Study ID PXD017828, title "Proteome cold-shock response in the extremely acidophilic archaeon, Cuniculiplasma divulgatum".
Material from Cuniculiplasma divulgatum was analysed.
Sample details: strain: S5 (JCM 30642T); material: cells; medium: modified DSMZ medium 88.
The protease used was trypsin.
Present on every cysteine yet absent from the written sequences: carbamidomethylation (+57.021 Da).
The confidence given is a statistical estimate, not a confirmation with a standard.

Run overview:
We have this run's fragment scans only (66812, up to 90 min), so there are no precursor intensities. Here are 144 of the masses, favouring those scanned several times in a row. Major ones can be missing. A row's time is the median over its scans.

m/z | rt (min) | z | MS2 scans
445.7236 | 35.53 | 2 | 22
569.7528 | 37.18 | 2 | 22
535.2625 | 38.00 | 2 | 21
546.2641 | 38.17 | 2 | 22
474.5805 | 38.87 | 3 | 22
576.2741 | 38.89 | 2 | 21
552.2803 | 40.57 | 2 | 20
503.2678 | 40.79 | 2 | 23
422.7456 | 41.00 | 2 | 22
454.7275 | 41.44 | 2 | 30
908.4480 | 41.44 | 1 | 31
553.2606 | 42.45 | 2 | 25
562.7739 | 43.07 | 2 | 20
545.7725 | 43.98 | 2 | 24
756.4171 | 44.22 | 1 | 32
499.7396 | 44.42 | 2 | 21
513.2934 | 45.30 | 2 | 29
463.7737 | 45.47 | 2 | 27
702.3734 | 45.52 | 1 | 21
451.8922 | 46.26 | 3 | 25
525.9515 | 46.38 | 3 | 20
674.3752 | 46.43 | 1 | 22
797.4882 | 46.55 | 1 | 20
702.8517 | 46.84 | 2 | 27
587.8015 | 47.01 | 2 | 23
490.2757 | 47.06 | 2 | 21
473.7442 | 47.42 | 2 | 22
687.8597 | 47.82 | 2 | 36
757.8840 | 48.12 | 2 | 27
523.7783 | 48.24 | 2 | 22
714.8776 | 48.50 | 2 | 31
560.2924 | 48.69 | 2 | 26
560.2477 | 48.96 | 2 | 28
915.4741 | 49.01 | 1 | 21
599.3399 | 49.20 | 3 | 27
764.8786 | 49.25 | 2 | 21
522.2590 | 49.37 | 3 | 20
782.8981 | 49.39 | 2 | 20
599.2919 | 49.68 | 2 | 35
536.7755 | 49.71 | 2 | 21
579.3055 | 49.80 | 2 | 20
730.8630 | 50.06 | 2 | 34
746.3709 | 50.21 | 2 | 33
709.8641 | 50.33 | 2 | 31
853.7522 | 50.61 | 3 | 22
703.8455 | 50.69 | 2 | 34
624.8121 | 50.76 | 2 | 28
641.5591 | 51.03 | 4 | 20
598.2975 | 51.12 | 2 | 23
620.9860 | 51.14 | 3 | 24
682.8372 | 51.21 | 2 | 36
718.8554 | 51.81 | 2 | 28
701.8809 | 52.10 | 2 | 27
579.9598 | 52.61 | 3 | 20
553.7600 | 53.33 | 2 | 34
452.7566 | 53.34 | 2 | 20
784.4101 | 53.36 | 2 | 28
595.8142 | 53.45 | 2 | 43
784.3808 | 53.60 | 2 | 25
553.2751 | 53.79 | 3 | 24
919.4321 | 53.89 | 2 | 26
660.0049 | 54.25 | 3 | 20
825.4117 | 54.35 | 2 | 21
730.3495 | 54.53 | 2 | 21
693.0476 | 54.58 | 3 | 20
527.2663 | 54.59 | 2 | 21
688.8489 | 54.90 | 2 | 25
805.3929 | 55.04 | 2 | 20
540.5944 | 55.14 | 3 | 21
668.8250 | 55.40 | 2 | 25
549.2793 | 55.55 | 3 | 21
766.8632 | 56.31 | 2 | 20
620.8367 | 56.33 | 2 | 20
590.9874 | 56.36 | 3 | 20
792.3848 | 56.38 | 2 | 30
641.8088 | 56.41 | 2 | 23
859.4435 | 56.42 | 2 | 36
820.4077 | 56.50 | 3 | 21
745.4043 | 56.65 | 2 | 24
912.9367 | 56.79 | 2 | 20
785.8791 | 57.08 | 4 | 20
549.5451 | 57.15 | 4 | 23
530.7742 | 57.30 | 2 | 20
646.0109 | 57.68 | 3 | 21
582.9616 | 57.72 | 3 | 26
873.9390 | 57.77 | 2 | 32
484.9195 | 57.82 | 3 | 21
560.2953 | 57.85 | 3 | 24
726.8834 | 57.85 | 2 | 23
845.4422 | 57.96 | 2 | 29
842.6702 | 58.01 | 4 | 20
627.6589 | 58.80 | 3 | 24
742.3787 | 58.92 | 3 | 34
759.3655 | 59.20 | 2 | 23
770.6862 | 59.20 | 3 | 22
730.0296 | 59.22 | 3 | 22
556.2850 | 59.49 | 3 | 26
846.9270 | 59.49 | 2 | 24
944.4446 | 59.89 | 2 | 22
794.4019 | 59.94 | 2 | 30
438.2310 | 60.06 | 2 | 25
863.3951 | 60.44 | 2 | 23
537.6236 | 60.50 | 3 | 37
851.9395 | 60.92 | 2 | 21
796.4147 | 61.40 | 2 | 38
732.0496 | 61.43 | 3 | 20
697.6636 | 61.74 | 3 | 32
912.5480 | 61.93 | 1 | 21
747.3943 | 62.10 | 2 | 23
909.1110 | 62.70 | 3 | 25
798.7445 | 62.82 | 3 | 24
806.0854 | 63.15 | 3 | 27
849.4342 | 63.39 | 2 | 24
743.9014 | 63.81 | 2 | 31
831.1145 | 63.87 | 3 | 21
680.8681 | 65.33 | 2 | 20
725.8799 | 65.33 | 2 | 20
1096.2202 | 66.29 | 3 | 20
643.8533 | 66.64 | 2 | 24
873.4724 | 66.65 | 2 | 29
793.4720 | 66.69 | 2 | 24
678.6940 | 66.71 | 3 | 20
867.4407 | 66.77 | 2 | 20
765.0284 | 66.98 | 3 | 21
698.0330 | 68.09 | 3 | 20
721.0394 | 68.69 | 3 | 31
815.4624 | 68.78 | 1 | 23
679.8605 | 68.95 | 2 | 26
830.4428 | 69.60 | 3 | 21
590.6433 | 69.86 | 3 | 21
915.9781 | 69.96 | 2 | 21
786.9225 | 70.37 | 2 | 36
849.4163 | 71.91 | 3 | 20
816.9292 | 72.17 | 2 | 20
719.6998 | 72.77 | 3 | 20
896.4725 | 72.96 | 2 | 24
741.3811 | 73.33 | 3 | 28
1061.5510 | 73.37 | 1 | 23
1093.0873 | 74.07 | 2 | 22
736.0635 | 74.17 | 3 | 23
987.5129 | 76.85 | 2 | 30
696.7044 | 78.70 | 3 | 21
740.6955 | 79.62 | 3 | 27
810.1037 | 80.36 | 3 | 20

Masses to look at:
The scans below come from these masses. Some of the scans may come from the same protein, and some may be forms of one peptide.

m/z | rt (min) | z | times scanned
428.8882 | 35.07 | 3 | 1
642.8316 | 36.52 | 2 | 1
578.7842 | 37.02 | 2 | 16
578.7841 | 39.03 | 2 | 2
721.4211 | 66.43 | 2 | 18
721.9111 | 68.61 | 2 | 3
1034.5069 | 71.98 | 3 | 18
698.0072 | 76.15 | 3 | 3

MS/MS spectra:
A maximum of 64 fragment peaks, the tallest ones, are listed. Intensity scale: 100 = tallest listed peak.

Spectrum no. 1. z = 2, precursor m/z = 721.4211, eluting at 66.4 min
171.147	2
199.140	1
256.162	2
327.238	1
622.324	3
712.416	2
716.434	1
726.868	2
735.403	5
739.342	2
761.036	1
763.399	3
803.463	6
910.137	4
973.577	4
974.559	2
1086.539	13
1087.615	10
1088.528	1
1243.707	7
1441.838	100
Candidate sequences:
- VVGVNGISLSELVR, probability 90%
Protein: Small ribosomal subunit protein uS12 (rps12, A0A1N5SMG4)
Explained peaks:
171.147	2	a2
199.140	1	unknown
256.162	2	b3
327.238	1	unknown
622.324	3	unknown
712.416	2	parent-H2O^2
716.434	1	y6
726.868	2	unknown
735.403	5	unknown
739.342	2	unknown
761.036	1	unknown
763.399	3	unknown
803.463	6	y7
910.137	4	unknown
973.577	4	y9
974.559	2	unknown
1086.539	13	unknown
1087.615	10	y10
1088.528	1	unknown
1243.707	7	y12
1441.838	100	parent

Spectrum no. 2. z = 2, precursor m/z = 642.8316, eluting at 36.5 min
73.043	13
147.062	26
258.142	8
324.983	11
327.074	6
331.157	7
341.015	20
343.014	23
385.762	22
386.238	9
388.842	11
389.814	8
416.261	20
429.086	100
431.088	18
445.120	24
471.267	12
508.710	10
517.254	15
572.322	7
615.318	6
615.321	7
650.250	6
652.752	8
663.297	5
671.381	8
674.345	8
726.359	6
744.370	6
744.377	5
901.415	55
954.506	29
Candidate sequences:
- KSDPLEGSPQAR, probability 90%
Protein: Small ribosomal subunit protein uS12 (rps12, A0A1N5SMG4)
Explained peaks:
73.043	13	unknown
147.062	26	unknown
258.142	8	unknown
324.983	11	unknown
327.074	6	unknown
331.157	7	b3
341.015	20	unknown
343.014	23	unknown
385.762	22	unknown
386.238	9	unknown
388.842	11	unknown
389.814	8	unknown
416.261	20	unknown
429.086	100	unknown
431.088	18	unknown
445.120	24	unknown
471.267	12	y4
508.710	10	unknown
517.254	15	unknown
572.322	7	unknown
615.318	6	unknown
615.321	7	y6
650.250	6	unknown
652.752	8	unknown
663.297	5	unknown
671.381	8	unknown
674.345	8	unknown
726.359	6	y7-H2O
744.370	6	y7
744.377	5	unknown
901.415	55	unknown
954.506	29	y9

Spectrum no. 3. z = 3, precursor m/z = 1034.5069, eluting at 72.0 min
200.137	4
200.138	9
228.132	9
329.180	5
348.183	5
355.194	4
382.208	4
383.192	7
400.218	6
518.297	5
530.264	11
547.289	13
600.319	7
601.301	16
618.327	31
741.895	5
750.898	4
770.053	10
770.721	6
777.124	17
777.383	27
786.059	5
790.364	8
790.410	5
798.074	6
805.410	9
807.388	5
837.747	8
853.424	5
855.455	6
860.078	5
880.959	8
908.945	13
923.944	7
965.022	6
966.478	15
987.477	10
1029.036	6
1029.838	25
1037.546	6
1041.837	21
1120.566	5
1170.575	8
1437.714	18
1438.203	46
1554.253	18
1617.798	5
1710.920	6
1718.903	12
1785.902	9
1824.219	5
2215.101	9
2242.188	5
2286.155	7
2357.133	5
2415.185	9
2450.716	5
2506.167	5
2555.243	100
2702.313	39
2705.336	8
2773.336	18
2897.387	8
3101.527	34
Candidate sequences:
- QVTAFAPGDGAINYIDEHDEVLVEGIGGSK, probability 90%
Protein: Small ribosomal subunit protein uS12 (rps12, A0A1N5SMG4)
Explained peaks:
200.137	4	unknown
200.138	9	a2
228.132	9	b2
329.180	5	b3
348.183	5	y4
355.194	4	unknown
382.208	4	b4-H2O
383.192	7	b4-NH3
400.218	6	b4
518.297	5	y6
530.264	11	b5-NH3
547.289	13	b5
600.319	7	b6-H2O
601.301	16	b6-NH3
618.327	31	b6
741.895	5	unknown
750.898	4	unknown
770.053	10	unknown
770.721	6	unknown
777.124	17	unknown
777.383	27	unknown
786.059	5	unknown
790.364	8	unknown
790.410	5	unknown
798.074	6	unknown
805.410	9	unknown
807.388	5	unknown
837.747	8	unknown
853.424	5	unknown
855.455	6	unknown
860.078	5	unknown
880.959	8	unknown
908.945	13	unknown
923.944	7	unknown
965.022	6	unknown
966.478	15	unknown
987.477	10	y18^2
1029.036	6	unknown
1029.838	25	unknown
1037.546	6	unknown
1041.837	21	unknown
1120.566	5	unknown
1170.575	8	unknown
1437.714	18	y28^2
1438.203	46	unknown
1554.253	18	unknown
1617.798	5	unknown
1710.920	6	unknown
1718.903	12	unknown
1785.902	9	unknown
1824.219	5	unknown
2215.101	9	y21
2242.188	5	unknown
2286.155	7	unknown
2357.133	5	unknown
2415.185	9	unknown
2450.716	5	unknown
2506.167	5	unknown
2555.243	100	y25
2702.313	39	y26
2705.336	8	unknown
2773.336	18	y27
2897.387	8	unknown
3101.527	34	parent

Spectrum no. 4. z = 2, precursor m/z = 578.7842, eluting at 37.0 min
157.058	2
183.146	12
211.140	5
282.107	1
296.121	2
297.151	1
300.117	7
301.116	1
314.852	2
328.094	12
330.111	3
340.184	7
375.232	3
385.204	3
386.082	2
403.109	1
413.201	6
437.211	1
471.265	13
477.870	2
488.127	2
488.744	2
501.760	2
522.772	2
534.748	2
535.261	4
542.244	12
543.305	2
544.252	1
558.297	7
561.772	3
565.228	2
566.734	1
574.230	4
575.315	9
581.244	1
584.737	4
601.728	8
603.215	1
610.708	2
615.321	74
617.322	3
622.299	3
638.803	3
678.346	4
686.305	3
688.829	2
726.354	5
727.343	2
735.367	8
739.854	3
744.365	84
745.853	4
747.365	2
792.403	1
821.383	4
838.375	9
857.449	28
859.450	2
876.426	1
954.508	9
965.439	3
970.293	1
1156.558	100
Relative to scan 2, this peptide measures about 128.09 Da lighter. Shared peaks include that scan's y4, y6, y7 and y9.
Candidate sequences:
- SDPLEGSPQAR, probability 99%
Protein: Small ribosomal subunit protein uS12 (rps12, A0A1N5SMG4)
Explained peaks:
157.058	2	unknown
183.146	12	unknown
211.140	5	unknown
282.107	1	b3-H2O
296.121	2	unknown
297.151	1	unknown
300.117	7	b3
301.116	1	unknown
314.852	2	unknown
328.094	12	unknown
330.111	3	unknown
340.184	7	PLE internal
375.232	3	unknown
385.204	3	a4
386.082	2	unknown
403.109	1	unknown
413.201	6	b4
437.211	1	unknown
471.265	13	y4
477.870	2	unknown
488.127	2	unknown
488.744	2	unknown
501.760	2	unknown
522.772	2	unknown
534.748	2	unknown
535.261	4	y10^2
542.244	12	b5
543.305	2	unknown
544.252	1	unknown
558.297	7	y5
561.772	3	unknown
565.228	2	unknown
566.734	1	unknown
574.230	4	unknown
575.315	9	unknown
581.244	1	unknown
584.737	4	unknown
601.728	8	unknown
603.215	1	unknown
610.708	2	unknown
615.321	74	y6
617.322	3	unknown
622.299	3	unknown
638.803	3	unknown
678.346	4	unknown
686.305	3	b7
688.829	2	unknown
726.354	5	y7-H2O
727.343	2	y7-NH3
735.367	8	unknown
739.854	3	unknown
744.365	84	y7
745.853	4	unknown
747.365	2	unknown
792.403	1	unknown
821.383	4	unknown
838.375	9	unknown
857.449	28	y8
859.450	2	unknown
876.426	1	unknown
954.508	9	y9
965.439	3	b10-NH3
970.293	1	unknown
1156.558	100	parent

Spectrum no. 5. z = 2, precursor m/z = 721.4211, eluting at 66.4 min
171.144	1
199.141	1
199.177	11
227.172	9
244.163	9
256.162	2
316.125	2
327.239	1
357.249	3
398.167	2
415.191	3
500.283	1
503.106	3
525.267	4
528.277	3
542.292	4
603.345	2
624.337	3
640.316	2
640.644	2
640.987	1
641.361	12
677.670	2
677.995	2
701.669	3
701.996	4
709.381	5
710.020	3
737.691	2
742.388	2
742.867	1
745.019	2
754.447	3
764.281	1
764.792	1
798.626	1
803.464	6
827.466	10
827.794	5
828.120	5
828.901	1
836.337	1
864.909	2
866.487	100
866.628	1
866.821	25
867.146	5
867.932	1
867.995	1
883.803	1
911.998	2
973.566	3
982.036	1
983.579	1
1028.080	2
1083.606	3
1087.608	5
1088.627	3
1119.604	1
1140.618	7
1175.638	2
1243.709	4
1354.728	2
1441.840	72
The same precursor as scan 1 and at about the same time. Recurring here: scan 1's b3, y7, y9, y10 and y12.
Candidate sequences:
- VVGVNGISLSELVR, probability 90%
Protein: Small ribosomal subunit protein uS12 (rps12, A0A1N5SMG4)
Explained peaks:
171.144	1	unknown
199.141	1	b2
199.177	11	unknown
227.172	9	unknown
244.163	9	unknown
256.162	2	b3
316.125	2	unknown
327.239	1	unknown
357.249	3	unknown
398.167	2	unknown
415.191	3	unknown
500.283	1	unknown
503.106	3	unknown
525.267	4	unknown
528.277	3	unknown
542.292	4	unknown
603.345	2	y5
624.337	3	unknown
640.316	2	unknown
640.644	2	unknown
640.987	1	unknown
641.361	12	unknown
677.670	2	unknown
677.995	2	unknown
701.669	3	unknown
701.996	4	unknown
709.381	5	b8-NH3
710.020	3	unknown
737.691	2	unknown
742.388	2	unknown
742.867	1	unknown
745.019	2	unknown
754.447	3	unknown
764.281	1	unknown
764.792	1	unknown
798.626	1	unknown
803.464	6	y7
827.466	10	unknown
827.794	5	unknown
828.120	5	unknown
828.901	1	unknown
836.337	1	unknown
864.909	2	unknown
866.487	100	unknown
866.628	1	unknown
866.821	25	unknown
867.146	5	unknown
867.932	1	unknown
867.995	1	unknown
883.803	1	unknown
911.998	2	unknown
973.566	3	y9
982.036	1	unknown
983.579	1	unknown
1028.080	2	unknown
1083.606	3	unknown
1087.608	5	y10
1088.627	3	unknown
1119.604	1	unknown
1140.618	7	unknown
1175.638	2	unknown
1243.709	4	y12
1354.728	2	unknown
1441.840	72	parent

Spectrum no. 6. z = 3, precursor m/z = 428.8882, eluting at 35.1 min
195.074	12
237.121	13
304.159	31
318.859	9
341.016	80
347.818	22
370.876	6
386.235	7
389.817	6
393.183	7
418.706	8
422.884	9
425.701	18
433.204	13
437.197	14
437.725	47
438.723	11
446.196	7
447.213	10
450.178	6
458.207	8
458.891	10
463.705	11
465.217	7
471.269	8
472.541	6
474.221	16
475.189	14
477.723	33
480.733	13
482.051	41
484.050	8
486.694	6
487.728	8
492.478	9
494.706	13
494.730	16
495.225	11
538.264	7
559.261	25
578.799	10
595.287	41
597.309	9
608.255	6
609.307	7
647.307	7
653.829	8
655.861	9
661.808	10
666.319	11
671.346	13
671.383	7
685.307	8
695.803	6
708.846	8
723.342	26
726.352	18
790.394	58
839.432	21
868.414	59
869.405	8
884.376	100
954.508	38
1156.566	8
Candidate sequences:
- KSDPLEGSPQAR, probability 90%
Protein: Small ribosomal subunit protein uS12 (rps12, A0A1N5SMG4)
Explained peaks:
195.074	12	unknown
237.121	13	unknown
304.159	31	unknown
318.859	9	unknown
341.016	80	unknown
347.818	22	unknown
370.876	6	unknown
386.235	7	unknown
389.817	6	unknown
393.183	7	unknown
418.706	8	unknown
422.884	9	parent-H2O^3
425.701	18	unknown
433.204	13	unknown
437.197	14	unknown
437.725	47	unknown
438.723	11	unknown
446.196	7	unknown
447.213	10	b9-H2O^2
450.178	6	unknown
458.207	8	unknown
458.891	10	unknown
463.705	11	unknown
465.217	7	unknown
471.269	8	y4
472.541	6	unknown
474.221	16	unknown
475.189	14	unknown
477.723	33	unknown
480.733	13	unknown
482.051	41	unknown
484.050	8	unknown
486.694	6	unknown
487.728	8	unknown
492.478	9	unknown
494.706	13	unknown
494.730	16	unknown
495.225	11	unknown
538.264	7	unknown
559.261	25	unknown
578.799	10	unknown
595.287	41	unknown
597.309	9	y6-H2O
608.255	6	unknown
609.307	7	unknown
647.307	7	unknown
653.829	8	unknown
655.861	9	unknown
661.808	10	unknown
666.319	11	unknown
671.346	13	unknown
671.383	7	unknown
685.307	8	unknown
695.803	6	unknown
708.846	8	unknown
723.342	26	unknown
726.352	18	y7-H2O
790.394	58	unknown
839.432	21	y8-H2O
868.414	59	unknown
869.405	8	unknown
884.376	100	unknown
954.508	38	y9
1156.566	8	y11

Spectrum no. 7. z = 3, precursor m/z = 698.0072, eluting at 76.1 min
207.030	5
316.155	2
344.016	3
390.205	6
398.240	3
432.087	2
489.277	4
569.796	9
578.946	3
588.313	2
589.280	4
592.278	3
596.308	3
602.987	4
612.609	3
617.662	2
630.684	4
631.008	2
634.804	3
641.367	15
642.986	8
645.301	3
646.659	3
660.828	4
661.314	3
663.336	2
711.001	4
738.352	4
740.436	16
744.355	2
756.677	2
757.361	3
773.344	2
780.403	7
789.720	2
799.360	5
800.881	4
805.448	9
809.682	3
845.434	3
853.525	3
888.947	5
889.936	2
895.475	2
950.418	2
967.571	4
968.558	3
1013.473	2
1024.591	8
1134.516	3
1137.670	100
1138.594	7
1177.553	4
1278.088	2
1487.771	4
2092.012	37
Candidate sequences:
- SDISTILDIFSTPSDSHEK, probability 90%
Protein: tRNA-guanine(15) transglycosylase (tgtA, A0A1N5TB05)
Explained peaks:
207.030	5	unknown
316.155	2	b3
344.016	3	unknown
390.205	6	unknown
398.240	3	unknown
432.087	2	unknown
489.277	4	unknown
569.796	9	unknown
578.946	3	unknown
588.313	2	unknown
589.280	4	unknown
592.278	3	unknown
596.308	3	unknown
602.987	4	unknown
612.609	3	unknown
617.662	2	unknown
630.684	4	unknown
631.008	2	unknown
634.804	3	unknown
641.367	15	unknown
642.986	8	unknown
645.301	3	unknown
646.659	3	unknown
660.828	4	unknown
661.314	3	unknown
663.336	2	unknown
711.001	4	unknown
738.352	4	y13^2
740.436	16	unknown
744.355	2	unknown
756.677	2	unknown
757.361	3	unknown
773.344	2	unknown
780.403	7	unknown
789.720	2	unknown
799.360	5	y7
800.881	4	unknown
805.448	9	unknown
809.682	3	unknown
845.434	3	b8
853.525	3	unknown
888.947	5	y16^2
889.936	2	unknown
895.475	2	unknown
950.418	2	unknown
967.571	4	unknown
968.558	3	unknown
1013.473	2	unknown
1024.591	8	unknown
1134.516	3	y10
1137.670	100	unknown
1138.594	7	unknown
1177.553	4	unknown
1278.088	2	unknown
1487.771	4	unknown
2092.012	37	unknown

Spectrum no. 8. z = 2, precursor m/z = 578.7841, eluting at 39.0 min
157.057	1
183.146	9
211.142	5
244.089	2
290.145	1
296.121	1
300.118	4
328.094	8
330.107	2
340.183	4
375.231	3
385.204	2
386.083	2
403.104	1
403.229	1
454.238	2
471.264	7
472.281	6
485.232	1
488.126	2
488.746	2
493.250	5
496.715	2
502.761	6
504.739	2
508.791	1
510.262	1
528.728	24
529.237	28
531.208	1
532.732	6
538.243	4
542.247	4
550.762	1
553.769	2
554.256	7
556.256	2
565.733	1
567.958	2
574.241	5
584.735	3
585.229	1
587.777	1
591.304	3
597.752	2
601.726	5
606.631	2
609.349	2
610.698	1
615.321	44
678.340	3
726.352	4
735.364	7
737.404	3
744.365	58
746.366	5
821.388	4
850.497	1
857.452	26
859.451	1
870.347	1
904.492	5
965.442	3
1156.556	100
Same precursor as scan 4, but 2 min later. Recurring here: that scan's b3, b5, y4, y6, y7 and y8.
Candidate sequences:
- SDPLEGSPQAR, probability 90%
Protein: Small ribosomal subunit protein uS12 (rps12, A0A1N5SMG4)
Explained peaks:
157.057	1	unknown
183.146	9	unknown
211.142	5	unknown
244.089	2	unknown
290.145	1	unknown
296.121	1	unknown
300.118	4	b3
328.094	8	unknown
330.107	2	unknown
340.183	4	unknown
375.231	3	unknown
385.204	2	unknown
386.083	2	unknown
403.104	1	unknown
403.229	1	unknown
454.238	2	y4-NH3
471.264	7	y4
472.281	6	unknown
485.232	1	unknown
488.126	2	unknown
488.746	2	unknown
493.250	5	unknown
496.715	2	unknown
502.761	6	unknown
504.739	2	unknown
508.791	1	unknown
510.262	1	unknown
528.728	24	unknown
529.237	28	unknown
531.208	1	unknown
532.732	6	unknown
538.243	4	unknown
542.247	4	b5
550.762	1	unknown
553.769	2	unknown
554.256	7	unknown
556.256	2	unknown
565.733	1	unknown
567.958	2	unknown
574.241	5	unknown
584.735	3	unknown
585.229	1	unknown
587.777	1	unknown
591.304	3	unknown
597.752	2	unknown
601.726	5	unknown
606.631	2	unknown
609.349	2	unknown
610.698	1	unknown
615.321	44	y6
678.340	3	unknown
726.352	4	y7-H2O
735.364	7	unknown
737.404	3	unknown
744.365	58	y7
746.366	5	unknown
821.388	4	unknown
850.497	1	unknown
857.452	26	y8
859.451	1	unknown
870.347	1	unknown
904.492	5	unknown
965.442	3	unknown
1156.556	100	parent

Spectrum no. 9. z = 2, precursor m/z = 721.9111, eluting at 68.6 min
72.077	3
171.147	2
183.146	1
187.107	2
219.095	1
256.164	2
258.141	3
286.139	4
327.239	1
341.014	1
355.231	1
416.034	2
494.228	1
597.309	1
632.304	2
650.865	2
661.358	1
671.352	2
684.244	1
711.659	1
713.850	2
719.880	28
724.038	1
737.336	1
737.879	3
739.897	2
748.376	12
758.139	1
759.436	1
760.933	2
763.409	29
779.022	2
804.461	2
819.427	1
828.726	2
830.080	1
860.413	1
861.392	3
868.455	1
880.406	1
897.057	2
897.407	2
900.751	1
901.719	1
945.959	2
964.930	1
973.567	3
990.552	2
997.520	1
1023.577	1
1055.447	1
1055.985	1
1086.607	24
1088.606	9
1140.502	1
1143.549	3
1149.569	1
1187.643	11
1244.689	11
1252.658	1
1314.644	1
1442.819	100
Candidate sequences:
- VVGVN[Deamidated]GISLSELVR, probability 50%
Protein: Small ribosomal subunit protein uS12 (rps12, A0A1N5SMG4), if the peptide is right
Explained peaks:
72.077	3	unknown
171.147	2	a2
183.146	1	unknown
187.107	2	unknown
219.095	1	unknown
256.164	2	b3
258.141	3	unknown
286.139	4	unknown
327.239	1	a4
341.014	1	unknown
355.231	1	b4
416.034	2	unknown
494.228	1	unknown
597.309	1	unknown
632.304	2	unknown
650.865	2	unknown
661.358	1	unknown
671.352	2	unknown
684.244	1	unknown
711.659	1	unknown
713.850	2	unknown
719.880	28	unknown
724.038	1	unknown
737.336	1	unknown
737.879	3	unknown
739.897	2	unknown
748.376	12	unknown
758.139	1	unknown
759.436	1	unknown
760.933	2	unknown
763.409	29	unknown
779.022	2	unknown
804.461	2	unknown
819.427	1	unknown
828.726	2	unknown
830.080	1	unknown
860.413	1	unknown
861.392	3	unknown
868.455	1	unknown
880.406	1	unknown
897.057	2	unknown
897.407	2	unknown
900.751	1	unknown
901.719	1	unknown
945.959	2	unknown
964.930	1	unknown
973.567	3	y9
990.552	2	unknown
997.520	1	unknown
1023.577	1	unknown
1055.447	1	unknown
1055.985	1	unknown
1086.607	24	unknown
1088.606	9	y10
1140.502	1	unknown
1143.549	3	unknown
1149.569	1	unknown
1187.643	11	y11
1244.689	11	y12
1252.658	1	unknown
1314.644	1	unknown
1442.819	100	parent

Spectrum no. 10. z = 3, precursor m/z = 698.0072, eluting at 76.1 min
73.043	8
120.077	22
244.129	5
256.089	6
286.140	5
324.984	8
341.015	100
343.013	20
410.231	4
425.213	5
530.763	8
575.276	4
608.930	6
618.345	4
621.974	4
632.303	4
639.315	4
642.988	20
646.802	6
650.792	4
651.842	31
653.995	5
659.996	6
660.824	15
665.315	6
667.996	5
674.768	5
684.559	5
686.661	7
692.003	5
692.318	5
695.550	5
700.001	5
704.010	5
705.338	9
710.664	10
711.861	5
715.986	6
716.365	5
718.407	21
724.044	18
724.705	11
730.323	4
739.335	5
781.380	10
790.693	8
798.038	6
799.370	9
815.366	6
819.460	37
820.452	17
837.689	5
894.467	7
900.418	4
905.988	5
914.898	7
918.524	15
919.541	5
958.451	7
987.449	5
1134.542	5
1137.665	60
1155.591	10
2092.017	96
Candidate sequences:
- SDISTILDIFSTPSDSHEK, probability 60%
Protein: tRNA-guanine(15) transglycosylase (tgtA, A0A1N5TB05), if the peptide is right
Explained peaks:
73.043	8	unknown
120.077	22	unknown
244.129	5	unknown
256.089	6	unknown
286.140	5	unknown
324.984	8	unknown
341.015	100	unknown
343.013	20	unknown
410.231	4	unknown
425.213	5	unknown
530.763	8	unknown
575.276	4	unknown
608.930	6	unknown
618.345	4	unknown
621.974	4	unknown
632.303	4	unknown
639.315	4	unknown
642.988	20	unknown
646.802	6	unknown
650.792	4	unknown
651.842	31	unknown
653.995	5	unknown
659.996	6	unknown
660.824	15	unknown
665.315	6	unknown
667.996	5	unknown
674.768	5	unknown
684.559	5	unknown
686.661	7	unknown
692.003	5	parent-H2O^3
692.318	5	unknown
695.550	5	unknown
700.001	5	unknown
704.010	5	unknown
705.338	9	unknown
710.664	10	unknown
711.861	5	unknown
715.986	6	unknown
716.365	5	unknown
718.407	21	unknown
724.044	18	unknown
724.705	11	unknown
730.323	4	unknown
739.335	5	unknown
781.380	10	unknown
790.693	8	unknown
798.038	6	unknown
799.370	9	y7
815.366	6	unknown
819.460	37	unknown
820.452	17	unknown
837.689	5	unknown
894.467	7	unknown
900.418	4	y8
905.988	5	unknown
914.898	7	unknown
918.524	15	unknown
919.541	5	unknown
958.451	7	unknown
987.449	5	y9
1134.542	5	unknown
1137.665	60	unknown
1155.591	10	unknown
2092.017	96	parent

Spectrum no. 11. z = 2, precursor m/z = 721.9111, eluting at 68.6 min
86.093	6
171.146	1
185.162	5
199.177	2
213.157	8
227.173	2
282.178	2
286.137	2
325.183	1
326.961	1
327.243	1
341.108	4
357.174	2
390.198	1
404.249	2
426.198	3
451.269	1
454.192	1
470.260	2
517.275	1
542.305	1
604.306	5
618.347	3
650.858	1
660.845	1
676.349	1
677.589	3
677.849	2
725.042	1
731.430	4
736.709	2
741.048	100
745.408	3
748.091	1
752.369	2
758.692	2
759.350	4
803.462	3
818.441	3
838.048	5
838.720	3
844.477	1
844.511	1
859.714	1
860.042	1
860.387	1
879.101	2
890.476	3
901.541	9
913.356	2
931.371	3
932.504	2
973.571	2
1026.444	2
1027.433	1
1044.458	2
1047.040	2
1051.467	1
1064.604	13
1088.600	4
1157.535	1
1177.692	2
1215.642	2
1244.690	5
Candidate sequences:
- VVGVN[Deamidated]GISLSELVR, probability 40%
Protein: Small ribosomal subunit protein uS12 (rps12, A0A1N5SMG4), if the peptide is right
Explained peaks:
86.093	6	unknown
171.146	1	unknown
185.162	5	unknown
199.177	2	unknown
213.157	8	unknown
227.173	2	unknown
282.178	2	unknown
286.137	2	unknown
325.183	1	unknown
326.961	1	unknown
327.243	1	unknown
341.108	4	unknown
357.174	2	unknown
390.198	1	unknown
404.249	2	unknown
426.198	3	unknown
451.269	1	unknown
454.192	1	unknown
470.260	2	b5
517.275	1	unknown
542.305	1	unknown
604.306	5	unknown
618.347	3	unknown
650.858	1	unknown
660.845	1	unknown
676.349	1	unknown
677.589	3	unknown
677.849	2	unknown
725.042	1	unknown
731.430	4	unknown
736.709	2	unknown
741.048	100	unknown
745.408	3	unknown
748.091	1	unknown
752.369	2	unknown
758.692	2	unknown
759.350	4	unknown
803.462	3	y7
818.441	3	unknown
838.048	5	unknown
838.720	3	unknown
844.477	1	unknown
844.511	1	unknown
859.714	1	unknown
860.042	1	unknown
860.387	1	unknown
879.101	2	unknown
890.476	3	unknown
901.541	9	unknown
913.356	2	unknown
931.371	3	unknown
932.504	2	unknown
973.571	2	y9
1026.444	2	unknown
1027.433	1	unknown
1044.458	2	unknown
1047.040	2	unknown
1051.467	1	unknown
1064.604	13	unknown
1088.600	4	y10
1157.535	1	unknown
1177.692	2	unknown
1215.642	2	unknown
1244.690	5	y12

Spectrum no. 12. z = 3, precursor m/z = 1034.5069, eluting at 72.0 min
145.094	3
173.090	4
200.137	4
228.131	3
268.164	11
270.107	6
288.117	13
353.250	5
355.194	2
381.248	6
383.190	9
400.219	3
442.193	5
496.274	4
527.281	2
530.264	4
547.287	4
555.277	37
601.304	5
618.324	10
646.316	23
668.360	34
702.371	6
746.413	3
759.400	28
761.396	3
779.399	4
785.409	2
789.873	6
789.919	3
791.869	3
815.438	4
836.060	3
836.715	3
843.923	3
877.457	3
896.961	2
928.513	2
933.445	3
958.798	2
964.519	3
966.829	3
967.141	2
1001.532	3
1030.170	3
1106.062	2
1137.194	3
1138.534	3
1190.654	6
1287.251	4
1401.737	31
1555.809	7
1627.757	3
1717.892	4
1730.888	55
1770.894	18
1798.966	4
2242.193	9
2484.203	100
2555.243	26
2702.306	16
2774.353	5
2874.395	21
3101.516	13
The same precursor as scan 3 and at about the same time. Shared peaks include that scan's b2, b4, b5, b6, y25 and y26.
Candidate sequences:
- QVTAFAPGDGAINYIDEHDEVLVEGIGGSK, probability 60%
Protein: Small ribosomal subunit protein uS12 (rps12, A0A1N5SMG4), if the peptide is right
Explained peaks:
145.094	3	unknown
173.090	4	unknown
200.137	4	a2
228.131	3	b2
268.164	11	unknown
270.107	6	unknown
288.117	13	unknown
353.250	5	unknown
355.194	2	unknown
381.248	6	unknown
383.190	9	b4-NH3
400.219	3	b4
442.193	5	unknown
496.274	4	unknown
527.281	2	unknown
530.264	4	b5-NH3
547.287	4	b5
555.277	37	unknown
601.304	5	b6-NH3
618.324	10	b6
646.316	23	unknown
668.360	34	unknown
702.371	6	unknown
746.413	3	y8
759.400	28	unknown
761.396	3	unknown
779.399	4	unknown
785.409	2	unknown
789.873	6	unknown
789.919	3	unknown
791.869	3	unknown
815.438	4	unknown
836.060	3	unknown
836.715	3	unknown
843.923	3	unknown
877.457	3	unknown
896.961	2	unknown
928.513	2	unknown
933.445	3	unknown
958.798	2	y28^3
964.519	3	unknown
966.829	3	unknown
967.141	2	unknown
1001.532	3	unknown
1030.170	3	unknown
1106.062	2	unknown
1137.194	3	unknown
1138.534	3	unknown
1190.654	6	unknown
1287.251	4	unknown
1401.737	31	unknown
1555.809	7	unknown
1627.757	3	unknown
1717.892	4	unknown
1730.888	55	unknown
1770.894	18	unknown
1798.966	4	unknown
2242.193	9	unknown
2484.203	100	y24
2555.243	26	y25
2702.306	16	y26
2774.353	5	unknown
2874.395	21	y28
3101.516	13	parent

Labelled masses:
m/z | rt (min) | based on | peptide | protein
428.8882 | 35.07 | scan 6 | KSDPLEGSPQAR | rps12
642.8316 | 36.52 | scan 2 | KSDPLEGSPQAR | rps12
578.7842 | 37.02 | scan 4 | SDPLEGSPQAR | rps12
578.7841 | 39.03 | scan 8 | SDPLEGSPQAR | rps12
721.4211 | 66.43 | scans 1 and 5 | VVGVNGISLSELVR | rps12
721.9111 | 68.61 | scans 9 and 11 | VVGVN[Deamidated]GISLSELVR (only a guess) | rps12, if the peptide is right
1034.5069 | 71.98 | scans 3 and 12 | QVTAFAPGDGAINYIDEHDEVLVEGIGGSK | rps12
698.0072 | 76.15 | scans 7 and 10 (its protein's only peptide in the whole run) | SDISTILDIFSTPSDSHEK | tgtA (rests on one peptide)

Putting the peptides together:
- Scans 1, 2, 3, 4, 5, 6 and 8: 4 peptides of Small ribosomal subunit protein uS12 (rps12, A0A1N5SMG4). These scans cover residues 35-46, 78-107 and 121-134 of its 142 residues. Scans 9, 11 and 12 may belong here too.